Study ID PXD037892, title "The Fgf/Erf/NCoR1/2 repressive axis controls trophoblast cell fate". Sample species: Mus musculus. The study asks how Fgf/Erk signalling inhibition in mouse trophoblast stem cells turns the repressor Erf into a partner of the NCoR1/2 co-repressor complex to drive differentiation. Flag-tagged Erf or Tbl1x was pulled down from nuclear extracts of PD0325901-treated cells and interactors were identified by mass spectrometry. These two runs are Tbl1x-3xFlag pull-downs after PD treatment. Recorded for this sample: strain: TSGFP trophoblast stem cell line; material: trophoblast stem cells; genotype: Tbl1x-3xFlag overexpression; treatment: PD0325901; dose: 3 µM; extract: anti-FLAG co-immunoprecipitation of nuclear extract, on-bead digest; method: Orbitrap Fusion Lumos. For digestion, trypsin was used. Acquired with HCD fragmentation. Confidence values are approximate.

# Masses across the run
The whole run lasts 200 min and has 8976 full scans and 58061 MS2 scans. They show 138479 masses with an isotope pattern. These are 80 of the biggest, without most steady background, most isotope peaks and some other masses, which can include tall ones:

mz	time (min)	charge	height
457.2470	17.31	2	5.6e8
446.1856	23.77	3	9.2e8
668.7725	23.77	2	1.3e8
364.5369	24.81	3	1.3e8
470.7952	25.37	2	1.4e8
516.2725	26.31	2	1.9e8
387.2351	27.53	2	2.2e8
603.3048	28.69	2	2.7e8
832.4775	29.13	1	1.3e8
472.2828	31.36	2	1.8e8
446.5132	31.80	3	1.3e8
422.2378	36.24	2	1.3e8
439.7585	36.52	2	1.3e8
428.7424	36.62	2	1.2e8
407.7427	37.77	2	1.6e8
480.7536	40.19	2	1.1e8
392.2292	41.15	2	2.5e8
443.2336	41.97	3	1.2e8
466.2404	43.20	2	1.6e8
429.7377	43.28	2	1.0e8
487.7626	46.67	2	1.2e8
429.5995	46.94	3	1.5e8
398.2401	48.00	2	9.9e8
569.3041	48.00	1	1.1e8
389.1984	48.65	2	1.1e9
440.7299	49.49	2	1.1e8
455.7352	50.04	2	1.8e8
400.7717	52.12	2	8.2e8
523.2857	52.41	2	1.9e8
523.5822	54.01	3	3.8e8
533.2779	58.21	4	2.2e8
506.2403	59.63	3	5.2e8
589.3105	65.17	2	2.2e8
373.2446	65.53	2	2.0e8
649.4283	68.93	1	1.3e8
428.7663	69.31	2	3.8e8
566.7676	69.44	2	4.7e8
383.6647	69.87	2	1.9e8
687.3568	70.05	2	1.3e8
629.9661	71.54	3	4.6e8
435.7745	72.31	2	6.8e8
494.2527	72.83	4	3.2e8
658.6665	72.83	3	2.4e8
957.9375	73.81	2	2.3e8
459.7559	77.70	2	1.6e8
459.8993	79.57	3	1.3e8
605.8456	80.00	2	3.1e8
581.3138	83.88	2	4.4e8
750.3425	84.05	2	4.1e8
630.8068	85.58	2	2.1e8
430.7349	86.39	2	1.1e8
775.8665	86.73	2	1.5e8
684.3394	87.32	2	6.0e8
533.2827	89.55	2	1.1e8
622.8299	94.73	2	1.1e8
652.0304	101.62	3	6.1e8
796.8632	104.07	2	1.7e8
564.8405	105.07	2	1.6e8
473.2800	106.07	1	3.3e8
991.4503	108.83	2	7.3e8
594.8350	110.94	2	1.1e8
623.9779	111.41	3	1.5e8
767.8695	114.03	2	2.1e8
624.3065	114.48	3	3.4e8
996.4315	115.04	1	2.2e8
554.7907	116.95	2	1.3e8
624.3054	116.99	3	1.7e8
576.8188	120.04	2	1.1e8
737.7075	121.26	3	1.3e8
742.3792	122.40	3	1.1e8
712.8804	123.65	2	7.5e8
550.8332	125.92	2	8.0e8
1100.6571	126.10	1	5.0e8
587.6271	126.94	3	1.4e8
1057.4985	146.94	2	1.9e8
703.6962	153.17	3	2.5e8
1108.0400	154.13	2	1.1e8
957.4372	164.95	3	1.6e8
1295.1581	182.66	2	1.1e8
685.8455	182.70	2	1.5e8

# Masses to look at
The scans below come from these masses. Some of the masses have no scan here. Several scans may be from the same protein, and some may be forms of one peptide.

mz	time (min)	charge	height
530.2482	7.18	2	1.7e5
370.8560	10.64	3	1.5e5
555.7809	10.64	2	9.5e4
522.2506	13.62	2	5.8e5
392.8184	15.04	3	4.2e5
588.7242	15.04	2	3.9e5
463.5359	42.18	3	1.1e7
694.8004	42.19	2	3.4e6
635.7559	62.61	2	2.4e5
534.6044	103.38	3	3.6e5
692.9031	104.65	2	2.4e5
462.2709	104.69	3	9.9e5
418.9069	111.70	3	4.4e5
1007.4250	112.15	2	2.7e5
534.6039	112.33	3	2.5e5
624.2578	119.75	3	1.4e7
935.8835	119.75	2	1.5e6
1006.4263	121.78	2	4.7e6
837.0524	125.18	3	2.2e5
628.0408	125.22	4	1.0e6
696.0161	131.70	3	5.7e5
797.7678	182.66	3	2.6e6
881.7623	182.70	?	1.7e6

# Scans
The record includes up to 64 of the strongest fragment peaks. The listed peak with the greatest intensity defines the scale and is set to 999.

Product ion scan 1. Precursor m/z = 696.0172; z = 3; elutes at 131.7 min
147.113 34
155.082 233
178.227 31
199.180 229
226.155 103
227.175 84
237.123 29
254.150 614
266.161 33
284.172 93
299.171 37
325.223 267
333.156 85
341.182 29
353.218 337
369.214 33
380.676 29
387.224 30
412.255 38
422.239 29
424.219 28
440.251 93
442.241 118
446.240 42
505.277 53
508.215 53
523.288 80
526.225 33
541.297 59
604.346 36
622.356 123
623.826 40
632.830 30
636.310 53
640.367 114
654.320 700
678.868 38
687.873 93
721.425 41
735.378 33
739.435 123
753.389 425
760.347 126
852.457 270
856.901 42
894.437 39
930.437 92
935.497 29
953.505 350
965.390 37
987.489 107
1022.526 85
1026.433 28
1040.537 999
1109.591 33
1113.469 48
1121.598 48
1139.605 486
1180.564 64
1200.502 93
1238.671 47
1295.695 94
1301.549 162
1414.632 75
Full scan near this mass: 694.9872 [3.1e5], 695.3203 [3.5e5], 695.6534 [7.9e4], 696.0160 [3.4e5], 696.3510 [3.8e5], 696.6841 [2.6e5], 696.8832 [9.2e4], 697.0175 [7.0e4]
Fragment matches: no ion series assigned
Assignment: no peptide assigned

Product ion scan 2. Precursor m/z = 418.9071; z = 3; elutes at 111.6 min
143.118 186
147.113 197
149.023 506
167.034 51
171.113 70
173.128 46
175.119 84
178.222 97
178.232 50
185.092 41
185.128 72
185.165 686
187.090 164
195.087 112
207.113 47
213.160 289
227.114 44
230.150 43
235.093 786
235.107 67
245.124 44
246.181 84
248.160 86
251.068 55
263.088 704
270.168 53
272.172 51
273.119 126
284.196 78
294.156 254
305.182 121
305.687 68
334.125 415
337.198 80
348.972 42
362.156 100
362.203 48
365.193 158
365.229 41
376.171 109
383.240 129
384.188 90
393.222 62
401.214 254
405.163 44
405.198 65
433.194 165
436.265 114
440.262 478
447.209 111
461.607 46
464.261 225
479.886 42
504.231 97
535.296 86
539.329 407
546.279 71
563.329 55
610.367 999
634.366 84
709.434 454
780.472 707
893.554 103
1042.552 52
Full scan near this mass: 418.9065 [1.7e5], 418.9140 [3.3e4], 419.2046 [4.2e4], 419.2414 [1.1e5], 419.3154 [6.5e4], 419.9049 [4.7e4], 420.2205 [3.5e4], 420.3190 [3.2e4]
Fragment matches: y1 = 147.11 | y2 = 246.18 | y3 = 383.24 | y4 = 440.26 | y5 = 539.33 | y5++ = 270.17 | y6 = 610.37 | y6++ = 305.69 | y7 = 709.43 | y8 = 780.47 | y9 = 893.55 | y10 = 1042.55 | b2 = 213.16 | b3 = 362.16 | b5 = 546.28 | y3-H2O = 365.23 | a2 = 185.17 | AV-CO internal = 143.12 | AV internal = 171.11 | LA internal = 185.13 | GH internal = 195.09 | LC[Methylthio]-CO internal = 235.09 | LC[Methylthio] internal = 263.09 | LAV internal = 284.20 | VGH internal = 294.16 | C[Methylthio]LA internal = 334.13 | AVGH internal = 365.19 | LC[Methylthio]L internal = 376.17 | VGHV internal = 393.22 | C[Methylthio]LAV internal = 433.19 | LC[Methylthio]LA internal = 447.21
Assignment: VLC[Methylthio]LAVAVGHVK (prob. 99%)
Protein: Large ribosomal subunit protein uL1 (Rpl10a, P53026)

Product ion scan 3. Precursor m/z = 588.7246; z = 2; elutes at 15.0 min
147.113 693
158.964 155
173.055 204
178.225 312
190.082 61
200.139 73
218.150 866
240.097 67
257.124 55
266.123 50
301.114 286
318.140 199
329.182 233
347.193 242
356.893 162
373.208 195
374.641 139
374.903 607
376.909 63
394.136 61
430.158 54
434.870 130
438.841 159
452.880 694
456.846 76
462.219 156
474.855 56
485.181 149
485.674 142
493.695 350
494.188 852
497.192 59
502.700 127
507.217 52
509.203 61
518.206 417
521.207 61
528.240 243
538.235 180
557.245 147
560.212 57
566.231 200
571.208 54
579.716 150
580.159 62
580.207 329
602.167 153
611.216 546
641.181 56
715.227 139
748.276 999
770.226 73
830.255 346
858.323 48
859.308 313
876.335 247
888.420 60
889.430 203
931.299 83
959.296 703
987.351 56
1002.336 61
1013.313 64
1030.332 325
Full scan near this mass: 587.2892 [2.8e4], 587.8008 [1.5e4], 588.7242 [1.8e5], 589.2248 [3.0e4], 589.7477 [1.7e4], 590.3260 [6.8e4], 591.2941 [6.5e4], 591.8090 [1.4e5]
Fragment matches: y1 = 147.11 | y2 = 218.15 | y3 = 347.19 | y4 = 462.22 | y5 = 611.22 | y6 = 748.28 | y6++ = 374.64 | y7 = 876.34 | y8++ = 502.70 | y9++ = 560.21 | b2 = 173.06 | b3 = 301.11 | b5 = 566.23 | b6 = 715.23 | b7 = 830.26 | b8 = 959.30 | b9 = 1030.33 | y2-H2O = 200.14 | y3-H2O = 329.18 | y7-H2O = 858.32 | y7-NH3 = 859.31 | y7-NH3++ = 430.16 | y8-H2O++ = 493.70 | y8-NH3++ = 494.19 | b9-NH3 = 1013.31 | a5 = 538.24 | a8 = 931.30 | a9 = 1002.34 | prec-H2O++ = 579.72 | prec-NH3++ = 580.21 | QQ internal = 257.12 | QH internal = 266.12
Assignment: GDQQHC[Methylthio]DEAK (prob. 99%)
Protein: a variant or close relative of Large ribosomal subunit protein uL1 (Rpl10a, P53026)

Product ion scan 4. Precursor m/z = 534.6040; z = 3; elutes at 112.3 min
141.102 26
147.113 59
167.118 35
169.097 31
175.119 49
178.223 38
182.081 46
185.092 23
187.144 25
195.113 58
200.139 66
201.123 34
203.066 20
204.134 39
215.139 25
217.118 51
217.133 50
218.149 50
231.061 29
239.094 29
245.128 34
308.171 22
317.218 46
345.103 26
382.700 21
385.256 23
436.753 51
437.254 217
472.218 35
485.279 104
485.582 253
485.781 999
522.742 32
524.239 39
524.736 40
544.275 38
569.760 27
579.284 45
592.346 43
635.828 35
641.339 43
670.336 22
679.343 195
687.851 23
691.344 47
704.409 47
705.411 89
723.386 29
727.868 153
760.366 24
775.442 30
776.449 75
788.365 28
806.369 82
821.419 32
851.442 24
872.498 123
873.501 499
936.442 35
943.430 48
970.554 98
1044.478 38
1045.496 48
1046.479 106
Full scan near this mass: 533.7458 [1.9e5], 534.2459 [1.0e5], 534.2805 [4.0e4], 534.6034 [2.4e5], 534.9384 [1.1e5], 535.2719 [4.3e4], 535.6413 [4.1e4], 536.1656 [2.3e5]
Fragment matches: y1 = 147.11 | y2 = 218.15 | y3 = 317.22 | y6 = 691.34 | y7 = 806.37 | y8 = 943.43 | y8++ = 472.22 | y9 = 1044.48 | y9++ = 522.74 | y10++ = 579.28 | y11++ = 635.83 | y12++ = 679.34 | y13++ = 727.87 | y13+++ = 485.58 | b2 = 245.13 | y2-H2O = 200.14 | y2-NH3 = 201.12 | y7-H2O = 788.37 | y12-H2O++ = 670.34 | a2 = 217.13
Assignment: FPSLLTHN[Deamidated]ENMVAK (prob. 98%)
Protein: Large ribosomal subunit protein uL1 (Rpl10a, P53026)

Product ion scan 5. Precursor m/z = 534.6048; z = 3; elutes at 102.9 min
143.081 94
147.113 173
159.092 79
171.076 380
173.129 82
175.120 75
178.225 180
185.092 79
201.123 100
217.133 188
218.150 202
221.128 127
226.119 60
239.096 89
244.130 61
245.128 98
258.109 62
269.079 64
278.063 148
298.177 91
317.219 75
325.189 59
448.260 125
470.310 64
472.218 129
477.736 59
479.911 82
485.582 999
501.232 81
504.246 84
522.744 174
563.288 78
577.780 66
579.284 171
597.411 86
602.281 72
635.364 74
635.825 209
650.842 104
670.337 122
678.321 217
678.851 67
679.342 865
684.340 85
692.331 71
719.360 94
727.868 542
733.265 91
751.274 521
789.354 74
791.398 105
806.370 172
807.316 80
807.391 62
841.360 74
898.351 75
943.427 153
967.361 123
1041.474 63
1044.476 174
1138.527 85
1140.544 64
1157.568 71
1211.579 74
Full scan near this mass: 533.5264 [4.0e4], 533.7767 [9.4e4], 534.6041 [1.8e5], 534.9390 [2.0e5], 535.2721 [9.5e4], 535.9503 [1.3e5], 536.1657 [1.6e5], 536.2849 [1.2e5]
Same precursor as scan 4, but 9 min earlier. A modification may sit on another residue here, which would move the fragments between the two sites. The peaks in common include scan 4's y8++, y9, y9++, y10++, y11++, y12++, y13++ and y13+++.
Fragment matches: y1 = 147.11 | y2 = 218.15 | y3 = 317.22 | y4 = 448.26 | y5 = 563.29 | y6 = 692.33 | y7 = 806.37 | y8 = 943.43 | y8++ = 472.22 | y9 = 1044.48 | y9++ = 522.74 | y10 = 1157.57 | y10++ = 579.28 | y11++ = 635.83 | y12++ = 679.34 | y13++ = 727.87 | y13+++ = 485.58 | b2 = 245.13 | b10++ = 577.78 | y2-NH3 = 201.12 | y7-NH3 = 789.35 | y10-NH3 = 1140.54 | y12-H2O++ = 670.34 | y13-NH3++ = 719.36 | a2 = 217.13 | PS internal = 185.09 | PSL internal = 298.18
Assignment: FPSLLTHNEN[Deamidated]MVAK (prob. 99%)
Protein: Large ribosomal subunit protein uL1 (Rpl10a, P53026)

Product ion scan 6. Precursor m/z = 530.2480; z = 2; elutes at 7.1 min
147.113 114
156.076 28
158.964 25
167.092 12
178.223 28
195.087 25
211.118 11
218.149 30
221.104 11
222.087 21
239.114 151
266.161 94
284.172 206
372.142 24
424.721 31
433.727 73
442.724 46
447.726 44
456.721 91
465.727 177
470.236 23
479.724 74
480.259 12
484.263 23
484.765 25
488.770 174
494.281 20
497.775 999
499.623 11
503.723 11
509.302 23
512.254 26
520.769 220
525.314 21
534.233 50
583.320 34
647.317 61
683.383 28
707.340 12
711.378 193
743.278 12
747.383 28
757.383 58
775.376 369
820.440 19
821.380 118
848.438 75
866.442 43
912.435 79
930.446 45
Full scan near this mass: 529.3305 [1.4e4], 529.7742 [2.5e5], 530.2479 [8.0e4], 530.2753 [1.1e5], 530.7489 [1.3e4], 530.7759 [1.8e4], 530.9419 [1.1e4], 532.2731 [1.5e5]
Fragment matches: y1 = 147.11 | y2 = 218.15 | y6 = 707.34 | y7 = 821.38 | y8++ = 479.72 | b2 = 239.11 | b6 = 743.28 | b6++ = 372.14 | y7-CH4SO = 757.38 | y8-CH4SO++ = 447.73 | b2-H2O = 221.10 | a2 = 211.12
Assignment: THNENM[Oxidation]VAK (prob. 90%)
Protein: Large ribosomal subunit protein uL1 (Rpl10a, P53026)

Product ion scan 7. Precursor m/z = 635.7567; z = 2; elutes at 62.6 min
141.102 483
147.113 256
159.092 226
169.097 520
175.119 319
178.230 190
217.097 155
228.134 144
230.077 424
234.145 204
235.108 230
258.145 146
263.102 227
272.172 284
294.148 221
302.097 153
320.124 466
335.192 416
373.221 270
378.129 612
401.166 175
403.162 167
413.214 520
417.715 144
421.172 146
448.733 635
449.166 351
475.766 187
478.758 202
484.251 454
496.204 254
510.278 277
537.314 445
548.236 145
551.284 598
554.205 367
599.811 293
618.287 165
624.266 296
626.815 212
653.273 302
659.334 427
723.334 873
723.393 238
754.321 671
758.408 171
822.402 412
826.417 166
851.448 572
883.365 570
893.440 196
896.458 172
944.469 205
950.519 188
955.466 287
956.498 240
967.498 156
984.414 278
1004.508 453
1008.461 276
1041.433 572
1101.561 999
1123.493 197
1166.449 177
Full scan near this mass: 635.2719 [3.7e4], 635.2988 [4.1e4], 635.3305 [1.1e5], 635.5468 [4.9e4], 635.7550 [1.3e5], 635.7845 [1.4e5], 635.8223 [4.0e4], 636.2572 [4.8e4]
Fragment matches: y1 = 175.12 | y4 = 554.21 | y5 = 653.27 | y6 = 754.32 | y7 = 883.37 | y8 = 984.41 | y9 = 1041.43 | b2 = 230.08
Assignment: NDGTETVC[Methylthio]TER (prob. 99%)
Protein: General transcription factor 3C polypeptide 5 (Gtf3c5, Q8R2T8)
Likely also present: FDDAVVQSDM[Oxidation]K [z=2] - y1 = 147.11 | b2 = 263.10 | y2 = 294.15 | b3 = 378.13 | b4 = 449.17 | y4 = 496.20 | b5 = 548.24 | y5 = 624.27 | y6 = 723.33 | y7 = 822.40 | y8 = 893.44 | y9 = 1008.46 | y10 = 1123.49

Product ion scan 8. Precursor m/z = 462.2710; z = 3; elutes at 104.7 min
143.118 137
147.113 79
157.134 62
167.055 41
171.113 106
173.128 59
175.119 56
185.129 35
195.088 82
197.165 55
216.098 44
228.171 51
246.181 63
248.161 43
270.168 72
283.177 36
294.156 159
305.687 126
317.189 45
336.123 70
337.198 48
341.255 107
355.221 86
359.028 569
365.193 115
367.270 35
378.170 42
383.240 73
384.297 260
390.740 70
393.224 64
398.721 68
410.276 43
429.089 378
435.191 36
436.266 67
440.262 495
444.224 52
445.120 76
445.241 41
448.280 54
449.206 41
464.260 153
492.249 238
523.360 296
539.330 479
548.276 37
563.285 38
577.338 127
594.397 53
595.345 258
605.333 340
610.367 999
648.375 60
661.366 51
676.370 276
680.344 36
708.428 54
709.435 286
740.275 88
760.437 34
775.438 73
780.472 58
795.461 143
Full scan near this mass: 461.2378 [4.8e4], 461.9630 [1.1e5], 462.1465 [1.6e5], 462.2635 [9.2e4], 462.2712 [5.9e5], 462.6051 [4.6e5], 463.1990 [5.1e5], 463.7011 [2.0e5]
Relative to scan 2, this peptide measures about 130.09 Da heavier. Recurring here: scan 2's y3, y4, y5, y5++, y6, y6++, y7 and y8. Moved by the same mass: scan 2's b3 to 492.25 (b4 here), b5 to 676.37 (b6 here).
Fragment matches: y1 = 147.11 | y2 = 246.18 | y3 = 383.24 | y4 = 440.26 | y5 = 539.33 | y5++ = 270.17 | y6 = 610.37 | y6++ = 305.69 | y7 = 709.44 | y7++ = 355.22 | y8 = 780.47 | y8++ = 390.74 | b2 = 228.17 | b3 = 341.26 | b4 = 492.25 | b5 = 605.33 | b6 = 676.37 | b7 = 775.44 | a5 = 577.34 | a6 = 648.38 | AV-CO internal = 143.12 | LA-CO internal = 157.13 | AV internal = 171.11 | LA internal = 185.13 | GH internal = 195.09 | VGH internal = 294.16 | C[Trioxidation]LA internal = 336.12 | AVGH internal = 365.19 | LC[Trioxidation]L internal = 378.17 | VGHV internal = 393.22 | C[Trioxidation]LAV internal = 435.19 | LC[Trioxidation]LA internal = 449.21
Assignment: KVLC[Trioxidation]LAVAVGHVK (prob. 90%)
Protein: Large ribosomal subunit protein uL1 (Rpl10a, P53026)

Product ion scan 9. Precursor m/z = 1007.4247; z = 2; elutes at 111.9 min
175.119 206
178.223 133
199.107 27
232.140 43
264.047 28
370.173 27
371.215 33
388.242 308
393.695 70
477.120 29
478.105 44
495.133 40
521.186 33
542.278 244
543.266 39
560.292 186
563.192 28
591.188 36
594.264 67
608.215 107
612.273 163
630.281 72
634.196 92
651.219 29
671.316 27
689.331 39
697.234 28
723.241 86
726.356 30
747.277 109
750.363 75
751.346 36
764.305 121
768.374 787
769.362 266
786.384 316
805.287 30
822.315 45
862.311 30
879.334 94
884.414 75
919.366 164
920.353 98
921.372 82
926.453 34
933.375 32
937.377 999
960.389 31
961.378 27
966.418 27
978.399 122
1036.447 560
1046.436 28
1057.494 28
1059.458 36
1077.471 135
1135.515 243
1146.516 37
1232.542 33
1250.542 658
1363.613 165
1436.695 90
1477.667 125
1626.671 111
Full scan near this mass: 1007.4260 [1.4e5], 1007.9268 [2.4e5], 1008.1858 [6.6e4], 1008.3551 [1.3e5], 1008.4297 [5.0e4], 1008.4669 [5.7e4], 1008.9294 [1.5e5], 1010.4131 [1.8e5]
Fragment matches: y1 = 175.12 | y3 = 388.24 | y5 = 560.29 | y6 = 689.33 | y7 = 786.38 | y8 = 937.38 | y9 = 1036.45 | y10 = 1135.52 | y11 = 1250.54 | y13 = 1477.67 | y14 = 1626.67 | b7 = 651.22 | b8 = 764.31 | b9 = 879.33 | b10 = 978.40 | b11 = 1077.47 | y3-NH3 = 371.22 | y5-H2O = 542.28 | y5-NH3 = 543.27 | y6-H2O = 671.32 | y7-H2O = 768.37 | y7-NH3 = 769.36 | y8-H2O = 919.37 | y11-H2O = 1232.54 | b5-H2O = 370.17 | b7-NH3 = 634.20 | b8-NH3 = 747.28 | b9-NH3 = 862.31 | b10-H2O = 960.39 | b10-NH3 = 961.38 | b11-H2O = 1059.46 | C[Methylthio]N internal = 264.05 | PEGDGR internal = 612.27
Assignment: GVSGSC[Methylthio]NIDVVC[Trioxidation]PEGDGRR (prob. 90%)
Protein: Protease 1 (P15636, Achromobacter lyticus), a common contaminant

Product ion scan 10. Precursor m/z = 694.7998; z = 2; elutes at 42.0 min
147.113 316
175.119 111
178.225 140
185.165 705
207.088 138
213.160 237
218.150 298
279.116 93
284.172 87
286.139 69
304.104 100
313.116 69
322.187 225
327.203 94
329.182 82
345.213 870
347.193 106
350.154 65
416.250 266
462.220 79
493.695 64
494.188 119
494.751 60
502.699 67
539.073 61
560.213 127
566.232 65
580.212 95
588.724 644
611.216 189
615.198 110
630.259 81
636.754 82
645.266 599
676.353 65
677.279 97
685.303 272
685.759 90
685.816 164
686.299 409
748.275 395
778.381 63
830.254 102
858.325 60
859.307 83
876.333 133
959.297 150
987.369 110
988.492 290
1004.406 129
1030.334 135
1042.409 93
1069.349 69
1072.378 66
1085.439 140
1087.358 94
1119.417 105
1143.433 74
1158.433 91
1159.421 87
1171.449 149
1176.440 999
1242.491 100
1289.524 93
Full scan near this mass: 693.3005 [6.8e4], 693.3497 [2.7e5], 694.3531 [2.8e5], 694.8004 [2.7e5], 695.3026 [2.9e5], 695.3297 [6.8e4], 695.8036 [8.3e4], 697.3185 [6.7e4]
Compared with scan 3, the neutral mass is about 212.15 Da heavier. Recurring here: scan 3's y2, y3, y4, y5, y6, y7, y8++ and y9++. Shifted by that mass: that scan's b5 to 778.38 (b7 here), b7 to 1042.41 (b9 here), b8 to 1171.45 (b10 here), b9 to 1242.49 (b11 here).
Fragment matches: y1 = 147.11 | y2 = 218.15 | y3 = 347.19 | y4 = 462.22 | y5 = 611.22 | y6 = 748.28 | y7 = 876.33 | y8++ = 502.70 | y9 = 1119.42 | y9++ = 560.21 | y10 = 1176.44 | y10++ = 588.72 | y11 = 1289.52 | y11++ = 645.27 | b2 = 213.16 | b7 = 778.38 | b9 = 1042.41 | b10 = 1171.45 | b11 = 1242.49 | y3-H2O = 329.18 | y7-H2O = 858.33 | y7-NH3 = 859.31 | y8-NH3 = 987.37 | y8-H2O++ = 493.70 | y8-NH3++ = 494.19 | y10-H2O = 1158.43 | y10-NH3 = 1159.42 | y10-NH3++ = 580.21 | y11-NH3++ = 636.75 | a2 = 185.17 | LGD internal = 286.14
Assignment: VLGDQQHC[Methylthio]DEAK (prob. 99%)
Protein: a variant or close relative of Large ribosomal subunit protein uL1 (Rpl10a, P53026)

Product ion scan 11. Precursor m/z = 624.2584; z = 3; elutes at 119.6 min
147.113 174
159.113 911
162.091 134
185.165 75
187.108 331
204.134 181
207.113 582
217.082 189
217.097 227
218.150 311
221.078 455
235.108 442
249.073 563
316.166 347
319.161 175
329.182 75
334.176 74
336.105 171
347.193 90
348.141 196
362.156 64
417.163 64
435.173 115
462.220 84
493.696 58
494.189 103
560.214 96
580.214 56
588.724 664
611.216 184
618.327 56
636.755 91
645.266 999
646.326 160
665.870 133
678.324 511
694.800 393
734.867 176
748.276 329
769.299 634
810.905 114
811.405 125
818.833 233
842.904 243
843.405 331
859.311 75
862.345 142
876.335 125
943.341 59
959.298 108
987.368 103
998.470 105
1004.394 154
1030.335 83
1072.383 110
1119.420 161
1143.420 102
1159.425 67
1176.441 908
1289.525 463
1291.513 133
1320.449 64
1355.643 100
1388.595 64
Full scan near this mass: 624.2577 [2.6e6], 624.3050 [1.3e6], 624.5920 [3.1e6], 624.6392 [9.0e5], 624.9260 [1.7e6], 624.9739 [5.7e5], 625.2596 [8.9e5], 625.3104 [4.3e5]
Compared with scan 10, the neutral mass is about 482.17 Da heavier. Recurring here: that scan's y6, y7, y9, y9++, y10, y10++, y11 and y11++.
Fragment matches: y1 = 147.11 | y2 = 218.15 | y3 = 347.19 | y4 = 462.22 | y5 = 611.22 | y6 = 748.28 | y7 = 876.34 | y8 = 1004.39 | y9 = 1119.42 | y9++ = 560.21 | y10 = 1176.44 | y10++ = 588.72 | y11 = 1289.53 | y11++ = 645.27 | y12 = 1388.60 | y12++ = 694.80 | y13++ = 769.30 | y14++ = 818.83 | y15++ = 862.35 | b2 = 235.11 | b3 = 334.18 | y3-H2O = 329.18 | y7-NH3 = 859.31 | y8-NH3 = 987.37 | y8-H2O++ = 493.70 | y8-NH3++ = 494.19 | y10-NH3 = 1159.43 | y10-NH3++ = 580.21 | y11-NH3++ = 636.76 | b2-H2O = 217.10 | b3-H2O = 316.17 | a2 = 207.11 | SV-CO internal = 159.11 | SV internal = 187.11 | VC[Methylthio]-CO internal = 221.08 | VC[Methylthio] internal = 249.07 | SVC[Methylthio] internal = 336.11 | VC[Methylthio]V internal = 348.14 | C[Methylthio]VL internal = 362.16 | SVC[Methylthio]V internal = 435.17
Assignment: FSVC[Methylthio]VLGDQQHC[Methylthio]DEAK (prob. 99%)
Protein: a variant or close relative of Large ribosomal subunit protein uL1 (Rpl10a, P53026)

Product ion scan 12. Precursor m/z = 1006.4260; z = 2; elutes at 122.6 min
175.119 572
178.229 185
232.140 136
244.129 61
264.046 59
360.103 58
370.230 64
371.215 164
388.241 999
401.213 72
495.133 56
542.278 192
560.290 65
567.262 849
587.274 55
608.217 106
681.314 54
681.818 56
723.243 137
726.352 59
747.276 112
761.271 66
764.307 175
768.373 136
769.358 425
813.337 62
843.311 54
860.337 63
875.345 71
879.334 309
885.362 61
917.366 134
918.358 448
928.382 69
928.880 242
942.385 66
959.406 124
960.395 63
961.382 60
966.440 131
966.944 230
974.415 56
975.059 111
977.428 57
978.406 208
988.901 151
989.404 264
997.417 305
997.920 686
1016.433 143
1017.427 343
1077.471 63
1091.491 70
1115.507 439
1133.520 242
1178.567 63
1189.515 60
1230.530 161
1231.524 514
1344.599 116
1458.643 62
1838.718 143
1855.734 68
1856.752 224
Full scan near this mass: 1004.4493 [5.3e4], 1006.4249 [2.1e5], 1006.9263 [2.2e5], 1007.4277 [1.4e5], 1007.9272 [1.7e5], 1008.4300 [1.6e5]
Relative to scan 9, this peptide measures about 2.00 Da lighter. Recurring here: scan 9's b8, b9, b10, b11, y1, y3 and y5. Moved by the same mass: scan 9's y10 to 1133.52.
Fragment matches: y1 = 175.12 | y3 = 388.24 | y5 = 560.29 | y10 = 1133.52 | y10++ = 567.26 | y12++ = 681.31 | y17++ = 928.38 | b3 = 244.13 | b8 = 764.31 | b9 = 879.33 | b10 = 978.41 | b11 = 1077.47 | y3-H2O = 370.23 | y3-NH3 = 371.22 | y5-H2O = 542.28 | y7-H2O = 768.37 | y7-NH3 = 769.36 | y8-H2O = 917.37 | y8-NH3 = 918.36 | y9-H2O = 1016.43 | y9-NH3 = 1017.43 | y10-H2O = 1115.51 | y11-H2O = 1230.53 | y11-NH3 = 1231.52 | y12-NH3 = 1344.60 | y13-NH3 = 1458.64 | y17-NH3 = 1838.72 | b8-NH3 = 747.28 | b10-H2O = 960.40 | b10-NH3 = 961.38 | prec-H2O++ = 997.42 | prec-NH3++ = 997.92 | C[Methylthio]N internal = 264.05 | y12++ M+1 = 681.82
Assignment: GVSGSC[Methylthio]NIDVVC[Methylthio]PEGDGRR (prob. 99%)
Protein: Protease 1 (P15636, Achromobacter lyticus), a common contaminant

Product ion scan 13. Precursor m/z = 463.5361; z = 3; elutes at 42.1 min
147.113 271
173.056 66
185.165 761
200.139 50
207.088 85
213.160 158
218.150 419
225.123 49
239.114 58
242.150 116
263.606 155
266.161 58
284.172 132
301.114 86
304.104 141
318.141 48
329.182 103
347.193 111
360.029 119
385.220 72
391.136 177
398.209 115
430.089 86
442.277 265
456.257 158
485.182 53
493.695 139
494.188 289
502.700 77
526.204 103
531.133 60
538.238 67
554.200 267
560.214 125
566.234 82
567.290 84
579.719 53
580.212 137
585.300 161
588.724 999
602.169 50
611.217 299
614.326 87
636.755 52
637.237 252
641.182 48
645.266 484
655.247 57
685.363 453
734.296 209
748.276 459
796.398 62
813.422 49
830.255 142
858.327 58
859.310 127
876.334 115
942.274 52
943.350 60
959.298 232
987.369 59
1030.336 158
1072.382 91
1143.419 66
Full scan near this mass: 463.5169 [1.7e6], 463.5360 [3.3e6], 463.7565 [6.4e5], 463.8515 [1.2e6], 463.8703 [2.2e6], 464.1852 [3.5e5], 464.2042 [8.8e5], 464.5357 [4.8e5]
Same neutral mass as scan 10, in a different charge state and at about the same time. The peaks in common include that scan's y3, y5, y6, y7, y8++, y9++, y10++ and y11++.
Fragment matches: y1 = 147.11 | y2 = 218.15 | y3 = 347.19 | y5 = 611.22 | y6 = 748.28 | y7 = 876.33 | y8++ = 502.70 | y9++ = 560.21 | y10++ = 588.72 | y11++ = 645.27 | b2 = 213.16 | y2-H2O = 200.14 | y3-H2O = 329.18 | y7-H2O = 858.33 | y7-NH3 = 859.31 | y8-NH3 = 987.37 | y8-H2O++ = 493.70 | y8-NH3++ = 494.19 | y10-H2O++ = 579.72 | y10-NH3++ = 580.21 | y11-NH3++ = 636.76 | a2 = 185.17 | GD internal = 173.06 | GDQ internal = 301.11 | HC[Methylthio]DE internal = 531.13
Assignment: VLGDQQHC[Methylthio]DEAK (prob. 99%)
Protein: a variant or close relative of Large ribosomal subunit protein uL1 (Rpl10a, P53026)

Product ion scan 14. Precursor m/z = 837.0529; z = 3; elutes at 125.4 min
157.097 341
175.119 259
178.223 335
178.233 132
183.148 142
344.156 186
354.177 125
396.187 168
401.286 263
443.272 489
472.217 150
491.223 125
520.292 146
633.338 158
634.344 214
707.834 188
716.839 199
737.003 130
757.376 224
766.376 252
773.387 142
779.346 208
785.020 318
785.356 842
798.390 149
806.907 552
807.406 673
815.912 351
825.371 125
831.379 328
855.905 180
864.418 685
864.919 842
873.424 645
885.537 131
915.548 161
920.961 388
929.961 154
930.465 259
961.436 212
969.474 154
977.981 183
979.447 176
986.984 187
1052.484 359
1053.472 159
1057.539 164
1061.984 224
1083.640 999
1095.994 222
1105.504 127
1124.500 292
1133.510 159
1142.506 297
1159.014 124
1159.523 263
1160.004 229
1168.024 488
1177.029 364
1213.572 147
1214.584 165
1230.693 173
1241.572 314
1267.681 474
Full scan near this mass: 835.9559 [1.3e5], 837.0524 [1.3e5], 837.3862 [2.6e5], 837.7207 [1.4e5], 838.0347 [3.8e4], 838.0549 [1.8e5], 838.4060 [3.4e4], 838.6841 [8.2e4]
Compared with scan 12, the neutral mass is about 497.30 Da heavier. Recurring here: that scan's y1. Moved by the same mass, divided by the ion's charge: that scan's y3 to 885.54 (y7 here), y10++ to 815.91 (y14++ here), y12++ to 929.96 (y16++ here), y17++ to 1177.03 (y21++ here).
Fragment matches: y1 = 175.12 | y3 = 401.29 | y7 = 885.54 | y7++ = 443.27 | y12++ = 716.84 | y13++ = 766.38 | y14++ = 815.91 | y15++ = 873.42 | y16++ = 929.96 | y17++ = 986.98 | y20++ = 1133.51 | y21++ = 1177.03 | y21+++ = 785.02 | b2 = 157.10 | b22++ = 1168.02 | y9-H2O++ = 520.29 | y11-H2O++ = 633.34 | y12-H2O++ = 707.83 | y13-H2O++ = 757.38 | y14-H2O++ = 806.91 | y14-NH3++ = 807.41 | y15-H2O++ = 864.42 | y15-NH3++ = 864.92 | y16-H2O++ = 920.96 | y17-H2O++ = 977.98 | y18-H2O++ = 1052.48 | y19-H2O++ = 1095.99 | y20-H2O++ = 1124.50 | b22-H2O++ = 1159.01 | prec-NH3+++ = 831.38 | y21+++ M+1 = 785.36 | y16++ M+1 = 930.47 | b22-H2O++ M+1 = 1159.52
Assignment: GVSGSC[Methylthio]NIDVVC[Methylthio]PEGDGRRDIIR (prob. 99%)
Protein: Protease 1 (P15636, Achromobacter lyticus), a common contaminant

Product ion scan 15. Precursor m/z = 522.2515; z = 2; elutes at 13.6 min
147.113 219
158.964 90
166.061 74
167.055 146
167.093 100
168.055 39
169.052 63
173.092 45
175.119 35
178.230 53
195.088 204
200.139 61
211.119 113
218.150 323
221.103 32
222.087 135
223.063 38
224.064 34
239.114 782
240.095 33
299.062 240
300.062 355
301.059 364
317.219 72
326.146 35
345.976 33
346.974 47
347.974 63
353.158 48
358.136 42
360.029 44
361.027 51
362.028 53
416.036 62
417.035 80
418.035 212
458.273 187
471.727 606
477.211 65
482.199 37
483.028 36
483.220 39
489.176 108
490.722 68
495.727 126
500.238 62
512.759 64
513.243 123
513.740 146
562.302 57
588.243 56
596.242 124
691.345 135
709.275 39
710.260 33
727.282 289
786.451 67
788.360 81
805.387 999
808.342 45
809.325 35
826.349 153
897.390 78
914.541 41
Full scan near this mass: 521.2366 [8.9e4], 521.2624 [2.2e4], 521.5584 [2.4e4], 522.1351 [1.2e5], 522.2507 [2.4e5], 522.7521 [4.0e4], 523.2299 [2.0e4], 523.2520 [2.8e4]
Relative to scan 6, the neutral mass is about 15.99 Da lighter. Shared peaks include scan 6's b2, y1 and y2. Shifted by that mass, divided by the ion's charge: that scan's b6 to 727.28, y6 to 691.35, y7 to 805.39, y8++ to 471.73.
Fragment matches: y1 = 147.11 | y2 = 218.15 | y3 = 317.22 | y5 = 562.30 | y6 = 691.35 | y7 = 805.39 | y8++ = 471.73 | b2 = 239.11 | b3 = 353.16 | b4 = 482.20 | b5 = 596.24 | b6 = 727.28 | b7 = 826.35 | b8 = 897.39 | y2-H2O = 200.14 | y7-NH3 = 788.36 | b2-H2O = 221.10 | b6-H2O = 709.28 | b6-NH3 = 710.26 | b7-H2O = 808.34 | b7-NH3 = 809.33 | a2 = 211.12 | prec-H2O++ = 513.24 | prec-NH3++ = 513.74 | NEN internal = 358.14 | NENM internal = 489.18
Assignment: THNENMVAK (prob. 99%)
Protein: Large ribosomal subunit protein uL1 (Rpl10a, P53026)

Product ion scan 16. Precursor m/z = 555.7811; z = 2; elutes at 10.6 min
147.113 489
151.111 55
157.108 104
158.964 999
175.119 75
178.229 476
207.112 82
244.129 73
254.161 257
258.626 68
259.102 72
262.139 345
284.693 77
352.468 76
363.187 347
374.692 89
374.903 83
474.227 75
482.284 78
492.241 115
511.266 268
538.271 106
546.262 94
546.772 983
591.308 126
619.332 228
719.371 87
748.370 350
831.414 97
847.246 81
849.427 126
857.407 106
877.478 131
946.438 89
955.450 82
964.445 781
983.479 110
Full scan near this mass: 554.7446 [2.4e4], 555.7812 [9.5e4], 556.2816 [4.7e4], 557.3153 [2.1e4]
Fragment matches: y1 = 147.11 | y2 = 262.14 | y3 = 363.19 | y7 = 857.41 | b2 = 254.16 | b5 = 619.33 | b6 = 748.37 | b6++ = 374.69 | b7 = 849.43 | b8 = 964.45 | y2-H2O = 244.13 | y4-H2O = 474.23 | b7-H2O = 831.41 | b8-H2O = 946.44 | prec-H2O++ = 546.77
Assignment: RPHVEETDK (prob. 99%)
Protein: Zinc finger CCHC domain-containing protein 7 (Zcchc7, B1AX39)

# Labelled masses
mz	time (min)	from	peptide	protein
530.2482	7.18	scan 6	THNENM[Oxidation]VAK	Rpl10a
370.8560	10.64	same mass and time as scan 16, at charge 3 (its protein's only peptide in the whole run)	RPHVEETDK	Zcchc7 (rests on one peptide)
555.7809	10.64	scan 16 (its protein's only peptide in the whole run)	RPHVEETDK	Zcchc7 (rests on one peptide)
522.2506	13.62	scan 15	THNENMVAK	Rpl10a
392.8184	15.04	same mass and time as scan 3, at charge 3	GDQQHC[Methylthio]DEAK	a variant or close relative of Rpl10a
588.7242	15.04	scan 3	GDQQHC[Methylthio]DEAK	a variant or close relative of Rpl10a
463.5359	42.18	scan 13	VLGDQQHC[Methylthio]DEAK	a variant or close relative of Rpl10a
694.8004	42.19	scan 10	VLGDQQHC[Methylthio]DEAK	a variant or close relative of Rpl10a
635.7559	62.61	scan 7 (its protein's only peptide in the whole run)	NDGTETVC[Methylthio]TER	Gtf3c5 (rests on one peptide)
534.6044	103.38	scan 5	FPSLLTHNEN[Deamidated]MVAK	Rpl10a
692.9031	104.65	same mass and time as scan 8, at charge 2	KVLC[Trioxidation]LAVAVGHVK	Rpl10a
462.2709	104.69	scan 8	KVLC[Trioxidation]LAVAVGHVK	Rpl10a
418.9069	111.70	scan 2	VLC[Methylthio]LAVAVGHVK	Rpl10a
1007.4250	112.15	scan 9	GVSGSC[Methylthio]NIDVVC[Trioxidation]PEGDGRR	Protease 1 (P15636) of Achromobacter lyticus, a contaminant
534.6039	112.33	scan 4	FPSLLTHN[Deamidated]ENMVAK	Rpl10a
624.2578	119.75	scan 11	FSVC[Methylthio]VLGDQQHC[Methylthio]DEAK	a variant or close relative of Rpl10a
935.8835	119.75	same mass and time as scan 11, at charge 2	FSVC[Methylthio]VLGDQQHC[Methylthio]DEAK	a variant or close relative of Rpl10a
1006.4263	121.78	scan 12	GVSGSC[Methylthio]NIDVVC[Methylthio]PEGDGRR	Protease 1 (P15636) of Achromobacter lyticus, a contaminant
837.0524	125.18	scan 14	GVSGSC[Methylthio]NIDVVC[Methylthio]PEGDGRRDIIR	Protease 1 (P15636) of Achromobacter lyticus, a contaminant
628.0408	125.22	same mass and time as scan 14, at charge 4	GVSGSC[Methylthio]NIDVVC[Methylthio]PEGDGRRDIIR	Protease 1 (P15636) of Achromobacter lyticus, a contaminant
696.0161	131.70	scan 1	unknown	-
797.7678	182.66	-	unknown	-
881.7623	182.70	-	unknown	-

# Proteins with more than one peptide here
- Scans 2, 3, 4, 5, 6, 8, 10, 11, 13 and 15: 7 peptides of Large ribosomal subunit protein uL1 (Rpl10a, P53026) or of its close relatives.
- Scans 9, 12 and 14: 2 peptides of Protease 1 (P15636, Achromobacter lyticus), a common contaminant. These scans cover residues 206-228 of its 653 residues.